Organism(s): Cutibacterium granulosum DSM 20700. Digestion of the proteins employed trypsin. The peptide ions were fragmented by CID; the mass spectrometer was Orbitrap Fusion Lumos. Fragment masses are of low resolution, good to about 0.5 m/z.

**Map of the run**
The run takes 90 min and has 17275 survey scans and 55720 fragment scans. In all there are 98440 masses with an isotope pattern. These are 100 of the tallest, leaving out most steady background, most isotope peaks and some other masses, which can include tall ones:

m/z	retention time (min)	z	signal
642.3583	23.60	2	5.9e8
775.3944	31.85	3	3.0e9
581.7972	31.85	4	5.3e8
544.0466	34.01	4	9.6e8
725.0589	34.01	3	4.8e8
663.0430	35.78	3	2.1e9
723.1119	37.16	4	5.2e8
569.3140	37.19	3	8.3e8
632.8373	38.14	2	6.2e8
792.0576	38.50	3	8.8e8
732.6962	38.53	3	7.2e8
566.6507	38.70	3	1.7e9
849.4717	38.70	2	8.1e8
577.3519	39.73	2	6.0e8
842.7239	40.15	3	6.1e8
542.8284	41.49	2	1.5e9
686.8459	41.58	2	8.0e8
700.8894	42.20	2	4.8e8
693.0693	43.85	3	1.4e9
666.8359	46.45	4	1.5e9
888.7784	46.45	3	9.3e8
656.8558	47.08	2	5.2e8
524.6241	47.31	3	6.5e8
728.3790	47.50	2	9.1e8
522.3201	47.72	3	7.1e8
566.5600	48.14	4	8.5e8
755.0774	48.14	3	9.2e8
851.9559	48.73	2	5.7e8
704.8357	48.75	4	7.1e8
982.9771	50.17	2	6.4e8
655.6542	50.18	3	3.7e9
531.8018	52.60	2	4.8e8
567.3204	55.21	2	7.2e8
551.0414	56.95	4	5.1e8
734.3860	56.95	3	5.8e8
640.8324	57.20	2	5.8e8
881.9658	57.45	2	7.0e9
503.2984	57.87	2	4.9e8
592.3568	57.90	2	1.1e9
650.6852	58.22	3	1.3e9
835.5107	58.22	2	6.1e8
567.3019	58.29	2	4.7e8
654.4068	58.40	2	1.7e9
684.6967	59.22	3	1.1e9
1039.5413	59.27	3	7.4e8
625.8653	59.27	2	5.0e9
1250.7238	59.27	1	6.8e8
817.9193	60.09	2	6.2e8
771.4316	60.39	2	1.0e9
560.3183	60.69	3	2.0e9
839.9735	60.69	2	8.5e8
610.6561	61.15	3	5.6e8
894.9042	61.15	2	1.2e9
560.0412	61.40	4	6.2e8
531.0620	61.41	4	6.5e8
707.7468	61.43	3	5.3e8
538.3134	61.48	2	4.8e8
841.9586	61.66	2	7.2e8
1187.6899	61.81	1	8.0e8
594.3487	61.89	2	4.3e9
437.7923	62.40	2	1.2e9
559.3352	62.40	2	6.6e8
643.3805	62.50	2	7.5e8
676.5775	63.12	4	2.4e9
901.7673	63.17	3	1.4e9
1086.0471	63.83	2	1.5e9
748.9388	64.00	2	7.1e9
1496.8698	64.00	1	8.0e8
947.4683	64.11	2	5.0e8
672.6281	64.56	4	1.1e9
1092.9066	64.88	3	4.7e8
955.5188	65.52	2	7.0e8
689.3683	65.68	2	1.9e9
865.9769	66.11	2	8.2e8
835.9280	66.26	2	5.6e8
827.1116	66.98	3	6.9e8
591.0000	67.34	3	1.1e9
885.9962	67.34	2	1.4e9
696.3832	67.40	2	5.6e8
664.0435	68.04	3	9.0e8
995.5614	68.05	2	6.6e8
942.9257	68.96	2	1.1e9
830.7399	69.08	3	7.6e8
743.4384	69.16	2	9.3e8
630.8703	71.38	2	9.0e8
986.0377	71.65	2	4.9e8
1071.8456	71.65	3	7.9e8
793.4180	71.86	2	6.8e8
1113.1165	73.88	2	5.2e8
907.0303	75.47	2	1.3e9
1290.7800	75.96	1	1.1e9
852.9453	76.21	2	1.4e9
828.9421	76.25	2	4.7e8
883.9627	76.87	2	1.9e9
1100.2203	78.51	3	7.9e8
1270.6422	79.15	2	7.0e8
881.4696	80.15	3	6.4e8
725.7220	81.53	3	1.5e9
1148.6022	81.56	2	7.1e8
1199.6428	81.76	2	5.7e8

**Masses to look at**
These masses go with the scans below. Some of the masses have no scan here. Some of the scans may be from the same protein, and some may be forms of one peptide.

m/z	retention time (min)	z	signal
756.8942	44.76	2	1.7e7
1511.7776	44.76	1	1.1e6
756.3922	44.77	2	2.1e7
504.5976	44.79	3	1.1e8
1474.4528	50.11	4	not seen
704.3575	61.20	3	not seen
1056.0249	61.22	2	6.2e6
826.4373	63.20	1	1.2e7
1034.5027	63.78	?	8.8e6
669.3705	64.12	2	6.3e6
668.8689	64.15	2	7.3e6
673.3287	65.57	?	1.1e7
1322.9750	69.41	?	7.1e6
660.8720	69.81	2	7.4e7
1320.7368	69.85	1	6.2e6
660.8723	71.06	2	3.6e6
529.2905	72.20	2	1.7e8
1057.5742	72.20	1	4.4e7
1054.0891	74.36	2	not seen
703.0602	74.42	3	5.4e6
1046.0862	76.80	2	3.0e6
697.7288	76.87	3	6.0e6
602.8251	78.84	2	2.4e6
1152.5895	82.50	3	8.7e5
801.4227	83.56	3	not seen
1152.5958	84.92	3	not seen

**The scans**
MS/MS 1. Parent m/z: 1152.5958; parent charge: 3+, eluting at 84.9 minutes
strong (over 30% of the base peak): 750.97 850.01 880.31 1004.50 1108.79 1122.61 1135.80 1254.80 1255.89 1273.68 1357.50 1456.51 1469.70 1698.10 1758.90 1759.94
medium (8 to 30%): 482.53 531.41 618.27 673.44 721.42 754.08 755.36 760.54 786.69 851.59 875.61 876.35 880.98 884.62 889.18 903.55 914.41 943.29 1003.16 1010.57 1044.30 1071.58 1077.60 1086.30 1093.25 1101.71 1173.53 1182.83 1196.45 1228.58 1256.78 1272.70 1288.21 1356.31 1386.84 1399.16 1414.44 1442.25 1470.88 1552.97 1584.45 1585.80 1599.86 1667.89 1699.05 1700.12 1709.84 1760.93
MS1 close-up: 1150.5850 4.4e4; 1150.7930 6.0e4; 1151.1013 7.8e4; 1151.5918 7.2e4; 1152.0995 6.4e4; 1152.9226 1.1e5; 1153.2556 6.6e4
Best candidate: AAGAFGVVIQATSVQVVVGPEADTLAEDIEDLRD, 0.90
Protein: PTS sugar transporter (H641_07392, U1GC25)
Identified fragments: 760.54 y6, 875.61 y7, 1004.50 y8, 851.59 y15^2+, 1758.90 y16, 880.31 y16^2+, 673.44 b8, 786.69 b9, 914.41 b10, 1173.53 b13, 1272.70 b14, 1698.10 b18, 1469.70 b30^2+, 1254.80 b14-H2O, 1699.05 b18 13C

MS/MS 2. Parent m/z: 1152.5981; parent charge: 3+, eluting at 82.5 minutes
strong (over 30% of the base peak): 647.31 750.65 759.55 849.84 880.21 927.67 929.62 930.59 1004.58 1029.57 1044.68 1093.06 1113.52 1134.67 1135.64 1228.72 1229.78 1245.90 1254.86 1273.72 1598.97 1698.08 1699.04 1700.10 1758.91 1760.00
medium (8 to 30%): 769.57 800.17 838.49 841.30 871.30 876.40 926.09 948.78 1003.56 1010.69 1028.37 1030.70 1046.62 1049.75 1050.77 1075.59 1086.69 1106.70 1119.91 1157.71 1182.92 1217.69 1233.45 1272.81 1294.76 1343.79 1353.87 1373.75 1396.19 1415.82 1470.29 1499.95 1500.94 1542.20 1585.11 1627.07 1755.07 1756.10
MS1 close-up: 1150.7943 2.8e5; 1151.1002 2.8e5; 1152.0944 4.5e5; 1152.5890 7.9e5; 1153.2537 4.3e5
Same precursor as scan 1, but 2 min earlier. Recurring here: scan 1's b14, b18, y8, y16 and y16^2+.
Best candidate: AAGAFGVVIQATSVQVVVGPEADTLAEDIEDLRD, 0.90
Protein: PTS sugar transporter (H641_07392, U1GC25)
Identified fragments: 647.31 y5, 1004.58 y8, 1075.59 y9, 1758.91 y16, 880.21 y16^2+, 929.62 y17^2+, 1086.69 b12, 1272.81 b14, 1499.95 b16, 1598.97 b17, 800.17 b17^2+, 1698.08 b18, 849.84 b18^2+, 1755.07 b19, 1134.67 b24^2+, 1217.69 b26-H2O^2+, 1500.94 b16 13C, 1699.04 b18 13C, 1756.10 b19 13C, 1760.00 y16 13C

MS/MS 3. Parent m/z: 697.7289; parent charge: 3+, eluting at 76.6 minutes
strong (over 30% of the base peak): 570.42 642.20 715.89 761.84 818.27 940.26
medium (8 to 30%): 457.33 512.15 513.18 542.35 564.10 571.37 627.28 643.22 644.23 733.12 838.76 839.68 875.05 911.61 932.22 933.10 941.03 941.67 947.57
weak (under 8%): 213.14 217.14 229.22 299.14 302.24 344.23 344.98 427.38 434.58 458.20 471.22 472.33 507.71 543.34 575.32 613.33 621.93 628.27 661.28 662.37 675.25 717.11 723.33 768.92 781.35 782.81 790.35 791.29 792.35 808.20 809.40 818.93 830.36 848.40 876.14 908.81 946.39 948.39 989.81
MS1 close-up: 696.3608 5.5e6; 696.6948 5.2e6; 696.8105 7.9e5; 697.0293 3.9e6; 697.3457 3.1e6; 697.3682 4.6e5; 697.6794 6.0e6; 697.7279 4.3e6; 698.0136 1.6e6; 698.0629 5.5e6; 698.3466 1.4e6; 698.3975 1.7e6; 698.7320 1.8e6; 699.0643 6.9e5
Best candidate: LVMLLGGFDSIRDVIAFPK, 0.90
Protein: Aspartate--tRNA(Asp/Asn) ligase (aspS, A0A9X5LU67)
Identified fragments: 575.32 y5, 733.12 y13^2+, 761.84 y14^2+, 818.27 y15^2+, 940.26 y17^2+, 989.81 y18^2+, 213.14 b2, 344.23 b3, 457.33 b4, 570.42 b5, 542.35 a5, 627.28 b6 or y17^3+, 458.20 b4 13C, 571.37 b5 13C

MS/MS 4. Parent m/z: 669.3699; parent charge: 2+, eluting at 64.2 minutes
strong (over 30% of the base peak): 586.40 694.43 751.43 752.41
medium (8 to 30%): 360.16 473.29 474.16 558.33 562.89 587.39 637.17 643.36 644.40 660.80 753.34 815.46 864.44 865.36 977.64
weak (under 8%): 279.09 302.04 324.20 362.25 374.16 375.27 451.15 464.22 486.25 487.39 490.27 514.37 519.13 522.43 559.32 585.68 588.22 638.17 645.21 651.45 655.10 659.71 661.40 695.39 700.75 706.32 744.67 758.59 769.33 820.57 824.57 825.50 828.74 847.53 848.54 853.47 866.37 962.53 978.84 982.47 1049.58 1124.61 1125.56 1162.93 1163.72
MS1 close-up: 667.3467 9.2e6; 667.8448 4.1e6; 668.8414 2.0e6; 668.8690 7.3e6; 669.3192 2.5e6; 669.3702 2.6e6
Best candidate: LVM[Oxidation]LLGGFDSIR selected as M+1, 0.99
Protein: Aspartate--tRNA(Asp/Asn) ligase (aspS, A0A9X5LU67)
Identified fragments: 375.27 y3, 490.27 y4, 637.17 y5, 694.43 y6, 751.43 y7, 864.44 y8, 977.64 y9, 1124.61 y10, 562.89 y10^2+, 360.16 b3, 473.29 b4, 586.40 b5, 643.36 b6, 847.53 b8, 962.53 b9, 1049.58 b10, 558.33 a5, 474.16 b4 13C, 587.39 b5 13C, 638.17 y5 13C, 695.39 y6 13C, 752.41 y7 13C, 865.36 y8 13C, 978.84 y9 13C

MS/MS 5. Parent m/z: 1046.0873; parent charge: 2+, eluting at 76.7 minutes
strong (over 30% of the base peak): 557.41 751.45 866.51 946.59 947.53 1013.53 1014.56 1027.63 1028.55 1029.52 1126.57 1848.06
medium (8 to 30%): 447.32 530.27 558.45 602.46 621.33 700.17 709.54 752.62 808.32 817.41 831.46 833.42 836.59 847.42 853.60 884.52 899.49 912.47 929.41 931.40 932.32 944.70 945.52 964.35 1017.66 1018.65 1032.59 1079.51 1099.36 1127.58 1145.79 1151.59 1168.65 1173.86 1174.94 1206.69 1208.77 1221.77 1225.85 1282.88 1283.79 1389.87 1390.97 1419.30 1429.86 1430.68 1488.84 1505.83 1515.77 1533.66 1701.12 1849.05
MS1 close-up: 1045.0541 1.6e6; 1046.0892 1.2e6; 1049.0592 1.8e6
Best candidate: LVMLLGGFDSIRDVIAFPK, 0.90
Protein: Aspartate--tRNA(Asp/Asn) ligase (aspS, A0A9X5LU67)
Identified fragments: 945.52 y8, 1145.79 y10, 831.46 b8, 946.59 b9, 709.54 b13^2+, 1701.12 b16, 1848.06 b17, 557.41 y5-H2O, 1389.87 y12-H2O or a13, 558.45 y5-H2O 13C, 1849.05 b17 13C

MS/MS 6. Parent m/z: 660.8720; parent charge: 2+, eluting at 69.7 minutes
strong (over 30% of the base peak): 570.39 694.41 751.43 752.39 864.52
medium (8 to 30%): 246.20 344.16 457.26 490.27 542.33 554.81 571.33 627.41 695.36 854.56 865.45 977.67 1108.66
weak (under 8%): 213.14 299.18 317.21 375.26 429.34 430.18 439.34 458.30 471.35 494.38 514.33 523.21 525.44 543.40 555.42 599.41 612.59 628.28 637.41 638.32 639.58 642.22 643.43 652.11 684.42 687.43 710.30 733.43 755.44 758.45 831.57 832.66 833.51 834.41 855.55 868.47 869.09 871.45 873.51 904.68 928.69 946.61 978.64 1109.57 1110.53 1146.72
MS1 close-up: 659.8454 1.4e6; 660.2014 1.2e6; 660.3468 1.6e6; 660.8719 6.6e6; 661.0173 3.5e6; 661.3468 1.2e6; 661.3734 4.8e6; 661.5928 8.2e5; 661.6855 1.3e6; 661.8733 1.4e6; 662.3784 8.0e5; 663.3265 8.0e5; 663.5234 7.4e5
Relative to scan 5, the neutral mass is about 770.43 Da lighter. Recurring here: scan 5's b8 and b9. Shifted by that mass: scan 5's y10 to 375.26 (y3 here).
Best candidate: LVMLLGGFDSIR, 0.99
Protein: Aspartate--tRNA(Asp/Asn) ligase (aspS, A0A9X5LU67)
Identified fragments: 375.26 y3, 490.27 y4, 637.41 y5, 694.41 y6, 751.43 y7, 864.52 y8, 977.67 y9, 1108.66 y10, 554.81 y10^2+, 213.14 b2, 344.16 b3, 457.26 b4, 570.39 b5, 627.41 b6, 684.42 b7, 831.57 b8, 946.61 b9, 1146.72 b11, 733.43 y7-H2O, 439.34 b4-H2O, 429.34 a4, 542.33 a5, 599.41 a6, 458.30 b4 13C, 571.33 b5 13C, 628.28 b6 13C, 695.36 y6 13C, 752.39 y7 13C, 865.45 y8 13C, 978.64 y9 13C, 1109.57 y10 13C

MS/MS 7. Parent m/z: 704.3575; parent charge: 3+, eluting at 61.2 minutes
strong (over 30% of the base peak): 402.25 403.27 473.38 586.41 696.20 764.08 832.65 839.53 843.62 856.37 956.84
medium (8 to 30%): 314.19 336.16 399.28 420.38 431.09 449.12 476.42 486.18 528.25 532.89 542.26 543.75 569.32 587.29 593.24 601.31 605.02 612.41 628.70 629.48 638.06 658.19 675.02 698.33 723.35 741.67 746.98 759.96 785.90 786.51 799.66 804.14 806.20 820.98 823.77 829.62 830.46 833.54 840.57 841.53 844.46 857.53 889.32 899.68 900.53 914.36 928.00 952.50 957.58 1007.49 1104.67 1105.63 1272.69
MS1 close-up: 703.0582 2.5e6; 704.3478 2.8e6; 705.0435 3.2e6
Best candidate: TGN[Deamidated]GFDPLTEAPAPITPQQR, 0.60
Protein: Aspartate--tRNA(Asp/Asn) ligase (aspS, A0A9X5LU67), if the peptide is right
Identified fragments: 431.09 y3, 528.25 y4, 629.48 y5, 839.53 y7, 420.38 y7^2+, 1007.49 y9, 759.96 y14^2+, 593.24 b6, 402.25 b8^2+, 1104.67 b11, 601.31 b12^2+, 1272.69 b13, 612.41 y5-NH3, 314.19 b4-NH3, 840.57 y7 13C

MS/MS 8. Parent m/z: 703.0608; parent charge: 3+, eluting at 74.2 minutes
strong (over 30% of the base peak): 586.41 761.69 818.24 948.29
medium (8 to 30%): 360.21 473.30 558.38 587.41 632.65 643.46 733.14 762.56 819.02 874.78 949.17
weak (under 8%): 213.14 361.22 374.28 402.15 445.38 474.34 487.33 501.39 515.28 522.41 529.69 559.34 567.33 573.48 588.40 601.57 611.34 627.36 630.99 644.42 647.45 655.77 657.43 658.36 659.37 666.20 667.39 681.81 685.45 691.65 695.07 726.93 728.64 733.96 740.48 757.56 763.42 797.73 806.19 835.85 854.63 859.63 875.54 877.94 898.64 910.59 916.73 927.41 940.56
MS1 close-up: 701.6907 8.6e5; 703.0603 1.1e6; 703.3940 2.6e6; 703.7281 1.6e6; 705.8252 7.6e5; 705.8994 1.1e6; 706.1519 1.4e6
Compared with scan 3, the neutral mass is about 16.00 Da heavier. The peaks in common include scan 3's b2, y13^2+, y14^2+ and y15^2+. Moved by the same mass, divided by the ion's charge: that scan's b3 to 360.21, b4 to 473.30, b5 to 586.41, y17^2+ to 948.29.
Best candidate: LVM[Oxidation]LLGGFDSIRDVIAFPK, 0.99
Protein: Aspartate--tRNA(Asp/Asn) ligase (aspS, A0A9X5LU67)
Identified fragments: 630.99 y11^2+, 733.14 y13^2+, 761.69 y14^2+, 818.24 y15^2+, 874.78 y16^2+, 948.29 y17^2+, 632.65 y17^3+, 213.14 b2, 360.21 b3, 473.30 b4, 586.41 b5, 643.46 b6, 558.38 y5-NH3 or a5, 361.22 b3 13C, 474.34 b4 13C, 587.41 b5 13C, 644.42 b6 13C

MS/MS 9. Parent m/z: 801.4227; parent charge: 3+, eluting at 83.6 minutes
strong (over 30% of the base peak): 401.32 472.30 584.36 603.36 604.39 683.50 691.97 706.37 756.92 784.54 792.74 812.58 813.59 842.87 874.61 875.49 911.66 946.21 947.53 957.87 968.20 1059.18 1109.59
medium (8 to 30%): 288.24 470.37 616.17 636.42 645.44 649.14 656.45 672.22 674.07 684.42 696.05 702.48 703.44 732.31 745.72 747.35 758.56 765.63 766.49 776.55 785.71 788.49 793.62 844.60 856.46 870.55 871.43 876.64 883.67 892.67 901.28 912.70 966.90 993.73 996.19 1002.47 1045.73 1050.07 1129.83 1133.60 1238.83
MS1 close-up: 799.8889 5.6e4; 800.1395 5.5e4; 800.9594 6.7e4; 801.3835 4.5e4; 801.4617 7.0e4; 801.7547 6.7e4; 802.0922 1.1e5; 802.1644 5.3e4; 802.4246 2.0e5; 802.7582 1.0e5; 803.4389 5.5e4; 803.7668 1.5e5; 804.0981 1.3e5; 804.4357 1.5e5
Best candidate: none found

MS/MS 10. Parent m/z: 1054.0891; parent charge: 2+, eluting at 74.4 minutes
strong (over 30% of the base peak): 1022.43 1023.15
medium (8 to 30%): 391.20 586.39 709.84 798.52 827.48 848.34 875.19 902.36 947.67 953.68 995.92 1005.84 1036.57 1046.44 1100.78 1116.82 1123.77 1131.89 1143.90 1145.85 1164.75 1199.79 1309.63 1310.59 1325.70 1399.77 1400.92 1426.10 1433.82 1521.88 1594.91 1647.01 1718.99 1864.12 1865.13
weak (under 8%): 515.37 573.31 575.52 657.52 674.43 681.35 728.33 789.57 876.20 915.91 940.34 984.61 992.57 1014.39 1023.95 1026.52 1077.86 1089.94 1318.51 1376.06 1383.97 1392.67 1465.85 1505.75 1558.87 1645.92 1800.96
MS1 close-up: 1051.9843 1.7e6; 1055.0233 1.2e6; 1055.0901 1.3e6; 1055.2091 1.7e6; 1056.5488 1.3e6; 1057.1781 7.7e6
Best candidate: LVM[Oxidation]LLGGFDSIRDVIAFPK, 0.90
Protein: Aspartate--tRNA(Asp/Asn) ligase (aspS, A0A9X5LU67)
Identified fragments: 391.20 y3, 575.52 y5, 674.43 y6, 789.57 y7, 1145.85 y10, 1521.88 y14, 586.39 b5, 1433.82 b13, 1645.92 b15, 1864.12 b17, 657.52 y6-NH3, 1865.13 b17 13C

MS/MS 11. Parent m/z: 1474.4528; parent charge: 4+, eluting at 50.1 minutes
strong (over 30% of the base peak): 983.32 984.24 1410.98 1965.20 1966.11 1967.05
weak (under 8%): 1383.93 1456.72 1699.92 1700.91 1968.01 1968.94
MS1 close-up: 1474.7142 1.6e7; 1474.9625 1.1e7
Best candidate: none found

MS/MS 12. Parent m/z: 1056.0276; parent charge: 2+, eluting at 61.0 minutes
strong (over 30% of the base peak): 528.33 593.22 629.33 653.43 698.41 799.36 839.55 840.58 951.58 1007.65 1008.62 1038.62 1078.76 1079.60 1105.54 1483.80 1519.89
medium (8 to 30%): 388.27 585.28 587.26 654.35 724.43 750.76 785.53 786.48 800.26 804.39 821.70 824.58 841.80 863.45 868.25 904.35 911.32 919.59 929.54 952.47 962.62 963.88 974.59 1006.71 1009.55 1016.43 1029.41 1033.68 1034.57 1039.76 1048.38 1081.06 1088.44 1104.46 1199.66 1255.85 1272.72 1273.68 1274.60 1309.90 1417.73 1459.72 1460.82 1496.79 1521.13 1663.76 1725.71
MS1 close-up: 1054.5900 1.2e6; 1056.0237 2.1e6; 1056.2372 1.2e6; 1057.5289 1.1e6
Best candidate: TGN[Deamidated]GFDPLTEAPAPITPQQR, 0.65
Protein: Aspartate--tRNA(Asp/Asn) ligase (aspS, A0A9X5LU67), if the peptide is right
Identified fragments: 528.33 y4, 629.33 y5, 839.55 y7, 1007.65 y9, 1078.76 y10, 919.59 y17^2+, 593.22 b6, 904.35 b9, 1104.46 b11, 1272.72 b13, 724.43 y6-H2O, 785.53 b8-H2O, 1016.43 b10-NH3, 1663.76 b17-NH3, 1079.60 y10 13C

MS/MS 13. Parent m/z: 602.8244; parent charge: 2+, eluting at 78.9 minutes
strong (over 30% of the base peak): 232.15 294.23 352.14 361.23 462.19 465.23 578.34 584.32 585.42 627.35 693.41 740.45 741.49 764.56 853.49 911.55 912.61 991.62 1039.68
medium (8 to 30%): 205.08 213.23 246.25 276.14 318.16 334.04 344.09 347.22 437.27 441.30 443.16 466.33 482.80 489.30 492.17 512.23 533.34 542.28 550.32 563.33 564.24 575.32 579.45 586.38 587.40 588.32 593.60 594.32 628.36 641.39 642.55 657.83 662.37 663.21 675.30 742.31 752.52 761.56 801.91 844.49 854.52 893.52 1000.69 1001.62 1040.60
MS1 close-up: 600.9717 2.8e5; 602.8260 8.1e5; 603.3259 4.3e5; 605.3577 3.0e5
Best candidate: FGFLLDAFKF, 0.99
Protein: Aspartate--tRNA(Asp/Asn) ligase (aspS, A0A9X5LU67)
Identified fragments: 294.23 y2, 441.30 y3, 512.23 y4, 627.35 y5, 740.45 y6, 853.49 y7, 1000.69 y8, 205.08 b2, 352.14 b3, 465.23 b4, 578.34 b5, 693.41 b6, 764.56 b7, 911.55 b8, 1039.68 b9, 276.14 y2-H2O, 675.30 b6-H2O, 893.52 b8-H2O, 437.27 a4, 466.33 b4 13C, 579.45 b5 13C, 628.36 y5 13C, 741.49 y6 13C, 912.61 b8 13C, 1001.62 y8 13C

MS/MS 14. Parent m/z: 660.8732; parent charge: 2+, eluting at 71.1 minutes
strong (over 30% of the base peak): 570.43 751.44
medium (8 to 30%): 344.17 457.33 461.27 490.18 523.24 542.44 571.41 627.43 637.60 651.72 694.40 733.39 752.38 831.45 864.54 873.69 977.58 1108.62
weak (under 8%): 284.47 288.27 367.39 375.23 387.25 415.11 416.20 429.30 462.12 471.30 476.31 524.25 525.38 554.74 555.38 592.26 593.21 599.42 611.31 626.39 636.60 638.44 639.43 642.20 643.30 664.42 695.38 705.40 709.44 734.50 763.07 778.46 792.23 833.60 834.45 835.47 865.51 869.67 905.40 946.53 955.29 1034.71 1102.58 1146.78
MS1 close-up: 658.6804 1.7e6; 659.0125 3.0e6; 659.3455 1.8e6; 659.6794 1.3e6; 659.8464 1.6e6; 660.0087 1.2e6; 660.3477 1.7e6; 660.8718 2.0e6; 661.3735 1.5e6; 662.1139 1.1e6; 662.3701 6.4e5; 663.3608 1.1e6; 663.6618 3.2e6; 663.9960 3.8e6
Same precursor as scan 6. Shared peaks include that scan's b11, y3, y4, y6, y7, y8, y9 and y10.
Best candidate: LVMLLGGFDSIR, 0.99
Protein: Aspartate--tRNA(Asp/Asn) ligase (aspS, A0A9X5LU67)
Identified fragments: 288.27 y2, 375.23 y3, 490.18 y4, 694.40 y6, 751.44 y7, 864.54 y8, 977.58 y9, 1108.62 y10, 344.17 b3, 457.33 b4, 570.43 b5, 627.43 b6, 831.45 b8, 946.53 b9, 1146.78 b11, 733.39 y7-H2O, 429.30 a4, 542.44 a5, 599.42 a6, 651.72 prec-H2O^2+, 571.41 b5 13C, 695.38 y6 13C, 752.38 y7 13C, 865.51 y8 13C

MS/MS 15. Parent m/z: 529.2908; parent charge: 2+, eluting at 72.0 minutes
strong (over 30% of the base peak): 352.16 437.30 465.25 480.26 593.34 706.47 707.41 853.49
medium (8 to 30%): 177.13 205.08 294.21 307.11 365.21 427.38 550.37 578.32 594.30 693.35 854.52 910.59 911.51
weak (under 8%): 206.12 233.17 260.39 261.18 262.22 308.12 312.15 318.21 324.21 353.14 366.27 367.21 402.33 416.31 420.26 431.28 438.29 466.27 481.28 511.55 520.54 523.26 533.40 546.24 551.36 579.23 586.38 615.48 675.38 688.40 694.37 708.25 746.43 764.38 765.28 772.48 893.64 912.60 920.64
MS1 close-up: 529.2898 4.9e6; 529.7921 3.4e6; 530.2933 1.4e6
Compared with scan 13, this peptide measures about 147.07 Da lighter. Shared peaks include that scan's b2, b3, b4, b5, b6, b7 and b8. Moved by the same mass: that scan's y3 to 294.21 (y2 here), y4 to 365.21 (y3 here), y5 to 480.26 (y4 here), y6 to 593.34 (y5 here), y7 to 706.47 (y6 here).
Best candidate: FGFLLDAFK, 0.99
Protein: Aspartate--tRNA(Asp/Asn) ligase (aspS, A0A9X5LU67)
Identified fragments: 294.21 y2, 365.21 y3, 480.26 y4, 593.34 y5, 706.47 y6, 853.49 y7, 427.38 y7^2+, 910.59 y8, 205.08 b2, 352.16 b3, 465.25 b4, 578.32 b5, 693.35 b6, 764.38 b7, 911.51 b8, 675.38 b6-H2O, 746.43 b7-H2O, 177.13 a2, 550.37 a5, 353.14 b3 13C, 366.27 y3 13C, 466.27 b4 13C, 481.28 y4 13C, 579.23 b5 13C, 594.30 y5 13C, 694.37 b6 13C, 707.41 y6 13C, 765.28 b7 13C, 854.52 y7 13C, 912.60 b8 13C

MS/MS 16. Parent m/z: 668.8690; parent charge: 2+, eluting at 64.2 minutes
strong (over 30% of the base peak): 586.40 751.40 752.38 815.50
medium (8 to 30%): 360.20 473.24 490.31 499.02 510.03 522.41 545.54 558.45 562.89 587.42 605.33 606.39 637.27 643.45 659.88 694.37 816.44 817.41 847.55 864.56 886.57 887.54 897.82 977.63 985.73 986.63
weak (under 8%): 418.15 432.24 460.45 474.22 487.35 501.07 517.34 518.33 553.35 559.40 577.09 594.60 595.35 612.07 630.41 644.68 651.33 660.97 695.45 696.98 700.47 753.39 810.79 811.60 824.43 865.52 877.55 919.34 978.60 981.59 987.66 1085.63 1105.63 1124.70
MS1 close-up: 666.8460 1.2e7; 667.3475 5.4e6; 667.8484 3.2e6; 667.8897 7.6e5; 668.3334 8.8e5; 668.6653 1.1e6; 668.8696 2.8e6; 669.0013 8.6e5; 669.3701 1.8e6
Relative to scan 14, the neutral mass is about 15.99 Da heavier. Recurring here: scan 14's y4, y6, y7, y8 and y9. Moved by the same mass: that scan's b3 to 360.20, b5 to 586.40, b6 to 643.45, b8 to 847.55, y10 to 1124.70.
Best candidate: LVM[Oxidation]LLGGFDSIR, 0.99
Protein: Aspartate--tRNA(Asp/Asn) ligase (aspS, A0A9X5LU67)
Identified fragments: 490.31 y4, 637.27 y5, 694.37 y6, 751.40 y7, 864.56 y8, 977.63 y9, 1124.70 y10, 562.89 y10^2+, 360.20 b3, 586.40 b5, 643.45 b6, 700.47 b7, 847.55 b8, 558.45 a5, 473.24 b4 or y4-NH3, 659.88 prec-H2O^2+, 587.42 b5 13C, 695.45 y6 13C, 752.38 y7 13C, 865.52 y8 13C, 978.60 y9 13C

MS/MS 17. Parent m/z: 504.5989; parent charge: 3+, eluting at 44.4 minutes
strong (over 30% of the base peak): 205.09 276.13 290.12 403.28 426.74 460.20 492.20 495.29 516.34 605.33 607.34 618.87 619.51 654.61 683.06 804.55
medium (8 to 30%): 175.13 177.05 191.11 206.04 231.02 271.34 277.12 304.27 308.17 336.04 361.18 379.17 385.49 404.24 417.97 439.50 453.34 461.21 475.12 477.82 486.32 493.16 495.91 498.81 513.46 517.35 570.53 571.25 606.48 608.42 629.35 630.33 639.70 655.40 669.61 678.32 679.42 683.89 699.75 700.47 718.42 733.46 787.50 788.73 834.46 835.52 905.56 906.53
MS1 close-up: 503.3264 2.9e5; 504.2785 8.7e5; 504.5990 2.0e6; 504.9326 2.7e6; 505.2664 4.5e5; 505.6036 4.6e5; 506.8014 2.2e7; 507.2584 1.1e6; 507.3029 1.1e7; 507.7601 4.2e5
Best candidate: FGAPPHGGIAFGLDR, 0.99
Protein: Aspartate--tRNA(Asp/Asn) ligase (aspS, A0A9X5LU67)
Identified fragments: 175.13 y1, 290.12 y2, 403.28 y3, 460.20 y4, 678.32 y6, 570.53 y11^2+, 618.87 y12^2+, 654.61 y13^2+, 683.06 y14^2+, 205.09 b2, 276.13 b3, 361.18 b8^2+, 834.46 b9, 417.97 b9^2+, 669.61 b14^2+, 304.27 b6^2+ or y5^2+, 453.34 y9^2+ or b10^2+, 607.34 y5 or b6, 905.56 y9 or b10, 498.81 prec-H2O^3+, 404.24 y3 13C, 461.21 y4 13C, 679.42 y6 13C, 835.52 b9 13C

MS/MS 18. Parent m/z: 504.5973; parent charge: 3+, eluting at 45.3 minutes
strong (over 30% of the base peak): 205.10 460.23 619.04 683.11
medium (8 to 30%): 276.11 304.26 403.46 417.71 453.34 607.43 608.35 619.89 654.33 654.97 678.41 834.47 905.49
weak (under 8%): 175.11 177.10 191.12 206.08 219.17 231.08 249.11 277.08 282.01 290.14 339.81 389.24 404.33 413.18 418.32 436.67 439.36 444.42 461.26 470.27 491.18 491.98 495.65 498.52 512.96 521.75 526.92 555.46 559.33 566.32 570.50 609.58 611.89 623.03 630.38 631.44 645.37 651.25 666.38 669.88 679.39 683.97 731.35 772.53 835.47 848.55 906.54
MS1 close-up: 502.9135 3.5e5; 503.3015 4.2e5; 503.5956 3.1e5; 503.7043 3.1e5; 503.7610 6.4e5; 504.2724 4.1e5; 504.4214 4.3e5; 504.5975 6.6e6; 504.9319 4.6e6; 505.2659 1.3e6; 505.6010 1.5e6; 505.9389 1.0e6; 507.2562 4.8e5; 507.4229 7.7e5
The same precursor as scan 17. The peaks in common include that scan's y2, y3, y4, y6, y11^2+, y12^2+, y13^2+ and y14^2+.
Best candidate: FGAPPHGGIAFGLDR, 0.99
Protein: Aspartate--tRNA(Asp/Asn) ligase (aspS, A0A9X5LU67)
Identified fragments: 290.14 y2, 403.46 y3, 460.23 y4, 678.41 y6, 339.81 y6^2+, 521.75 y10^2+, 570.50 y11^2+, 619.04 y12^2+, 654.33 y13^2+, 683.11 y14^2+, 205.10 b2, 276.11 b3, 834.47 b9, 417.71 b9^2+, 526.92 b11^2+, 555.46 b12^2+, 177.10 a2, 304.26 b6^2+ or y5^2+, 453.34 y9^2+ or b10^2+, 607.43 y5 or b6, 905.49 y9 or b10, 404.33 y3 13C, 461.26 y4 13C, 679.39 y6 13C, 835.47 b9 13C

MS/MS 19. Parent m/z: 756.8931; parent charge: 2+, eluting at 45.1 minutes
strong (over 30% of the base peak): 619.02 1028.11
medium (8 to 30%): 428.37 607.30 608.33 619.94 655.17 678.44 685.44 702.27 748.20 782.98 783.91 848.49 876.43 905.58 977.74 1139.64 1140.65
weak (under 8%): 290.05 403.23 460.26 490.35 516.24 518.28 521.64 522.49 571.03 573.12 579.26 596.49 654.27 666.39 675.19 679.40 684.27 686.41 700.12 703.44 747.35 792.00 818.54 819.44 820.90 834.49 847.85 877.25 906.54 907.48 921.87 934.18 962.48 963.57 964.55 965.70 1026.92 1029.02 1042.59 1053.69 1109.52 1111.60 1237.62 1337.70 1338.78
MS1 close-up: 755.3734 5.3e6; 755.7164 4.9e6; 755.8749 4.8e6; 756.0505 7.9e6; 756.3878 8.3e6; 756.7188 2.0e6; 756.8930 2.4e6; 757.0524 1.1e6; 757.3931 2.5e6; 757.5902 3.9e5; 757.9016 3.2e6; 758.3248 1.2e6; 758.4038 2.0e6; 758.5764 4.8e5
Best candidate: FGAPPHGGIAFGLDR selected as M+1, 0.99
Protein: Aspartate--tRNA(Asp/Asn) ligase (aspS, A0A9X5LU67)
Identified fragments: 290.05 y2, 403.23 y3, 460.26 y4, 678.44 y6, 848.49 y8, 1042.59 y10, 1139.64 y11, 619.02 y12^2+, 834.49 b9, 1109.52 b12, 1337.70 b14, 579.26 a6, 607.30 b6 or y5, 905.58 y9 or b10, 748.20 prec-NH3^2+, 679.40 y6 13C

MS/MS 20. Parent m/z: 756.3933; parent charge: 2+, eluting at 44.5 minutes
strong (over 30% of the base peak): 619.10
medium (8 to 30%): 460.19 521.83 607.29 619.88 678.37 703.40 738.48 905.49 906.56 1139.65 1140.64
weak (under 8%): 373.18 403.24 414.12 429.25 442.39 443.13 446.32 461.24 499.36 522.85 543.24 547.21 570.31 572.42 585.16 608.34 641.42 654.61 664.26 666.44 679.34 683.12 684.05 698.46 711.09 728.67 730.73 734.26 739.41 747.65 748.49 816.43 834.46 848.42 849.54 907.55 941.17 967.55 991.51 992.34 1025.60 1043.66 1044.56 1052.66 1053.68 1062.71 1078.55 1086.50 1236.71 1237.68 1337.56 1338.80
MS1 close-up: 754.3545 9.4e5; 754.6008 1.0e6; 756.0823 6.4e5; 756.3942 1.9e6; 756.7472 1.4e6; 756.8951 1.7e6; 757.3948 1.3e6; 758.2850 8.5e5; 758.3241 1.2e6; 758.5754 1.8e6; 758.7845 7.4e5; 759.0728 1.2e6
Same neutral mass as scan 18, at another charge. Recurring here: that scan's b9, y3, y4, y6, y10^2+, y11^2+ and y12^2+.
Best candidate: FGAPPHGGIAFGLDR, 0.99
Protein: Aspartate--tRNA(Asp/Asn) ligase (aspS, A0A9X5LU67)
Identified fragments: 403.24 y3, 460.19 y4, 678.37 y6, 848.42 y8, 521.83 y10^2+, 1139.65 y11, 570.31 y11^2+, 1236.71 y12, 619.10 y12^2+, 373.18 b4, 664.26 b7, 834.46 b9, 1052.66 b11, 1025.60 y10-NH3, 703.40 b8-H2O, 816.43 b9-H2O, 607.29 y5 or b6, 905.49 y9 or b10, 679.34 y6 13C, 1053.68 b11 13C, 1237.68 y12 13C

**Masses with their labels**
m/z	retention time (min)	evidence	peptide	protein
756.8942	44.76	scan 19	FGAPPHGGIAFGLDR selected as M+1	aspS
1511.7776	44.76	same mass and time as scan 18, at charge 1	FGAPPHGGIAFGLDR	aspS
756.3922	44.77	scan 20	FGAPPHGGIAFGLDR	aspS
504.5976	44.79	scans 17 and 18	FGAPPHGGIAFGLDR	aspS
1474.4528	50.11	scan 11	no label	-
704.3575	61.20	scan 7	TGN[Deamidated]GFDPLTEAPAPITPQQR (uncertain)	aspS, if the peptide is right
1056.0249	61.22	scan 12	TGN[Deamidated]GFDPLTEAPAPITPQQR (uncertain)	aspS, if the peptide is right
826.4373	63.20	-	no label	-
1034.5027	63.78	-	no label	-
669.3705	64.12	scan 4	LVM[Oxidation]LLGGFDSIR selected as M+1	aspS
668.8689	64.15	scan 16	LVM[Oxidation]LLGGFDSIR	aspS
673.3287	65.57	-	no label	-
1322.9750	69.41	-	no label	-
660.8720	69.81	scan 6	LVMLLGGFDSIR	aspS
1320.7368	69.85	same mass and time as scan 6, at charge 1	LVMLLGGFDSIR	aspS
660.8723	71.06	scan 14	LVMLLGGFDSIR	aspS
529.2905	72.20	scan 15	FGFLLDAFK	aspS
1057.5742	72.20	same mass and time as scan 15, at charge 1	FGFLLDAFK	aspS
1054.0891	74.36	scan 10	LVM[Oxidation]LLGGFDSIRDVIAFPK	aspS
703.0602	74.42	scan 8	LVM[Oxidation]LLGGFDSIRDVIAFPK	aspS
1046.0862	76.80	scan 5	LVMLLGGFDSIRDVIAFPK	aspS
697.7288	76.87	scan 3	LVMLLGGFDSIRDVIAFPK	aspS
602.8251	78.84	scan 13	FGFLLDAFKF	aspS
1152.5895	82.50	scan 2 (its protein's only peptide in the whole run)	AAGAFGVVIQATSVQVVVGPEADTLAEDIEDLRD	PTS sugar transporter (U1GC25) (rests on one peptide)
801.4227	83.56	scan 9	no label	-
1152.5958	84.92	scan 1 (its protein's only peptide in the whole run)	AAGAFGVVIQATSVQVVVGPEADTLAEDIEDLRD	PTS sugar transporter (U1GC25) (rests on one peptide)

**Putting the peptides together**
- Scans 3, 4, 5, 6, 8, 10, 13, 14, 15, 16, 17, 18, 19 and 20: 5 peptides of Aspartate--tRNA(Asp/Asn) ligase (aspS, A0A9X5LU67). These scans cover residues 517-559 of its 603 residues. Scans 7 and 12 may belong here too.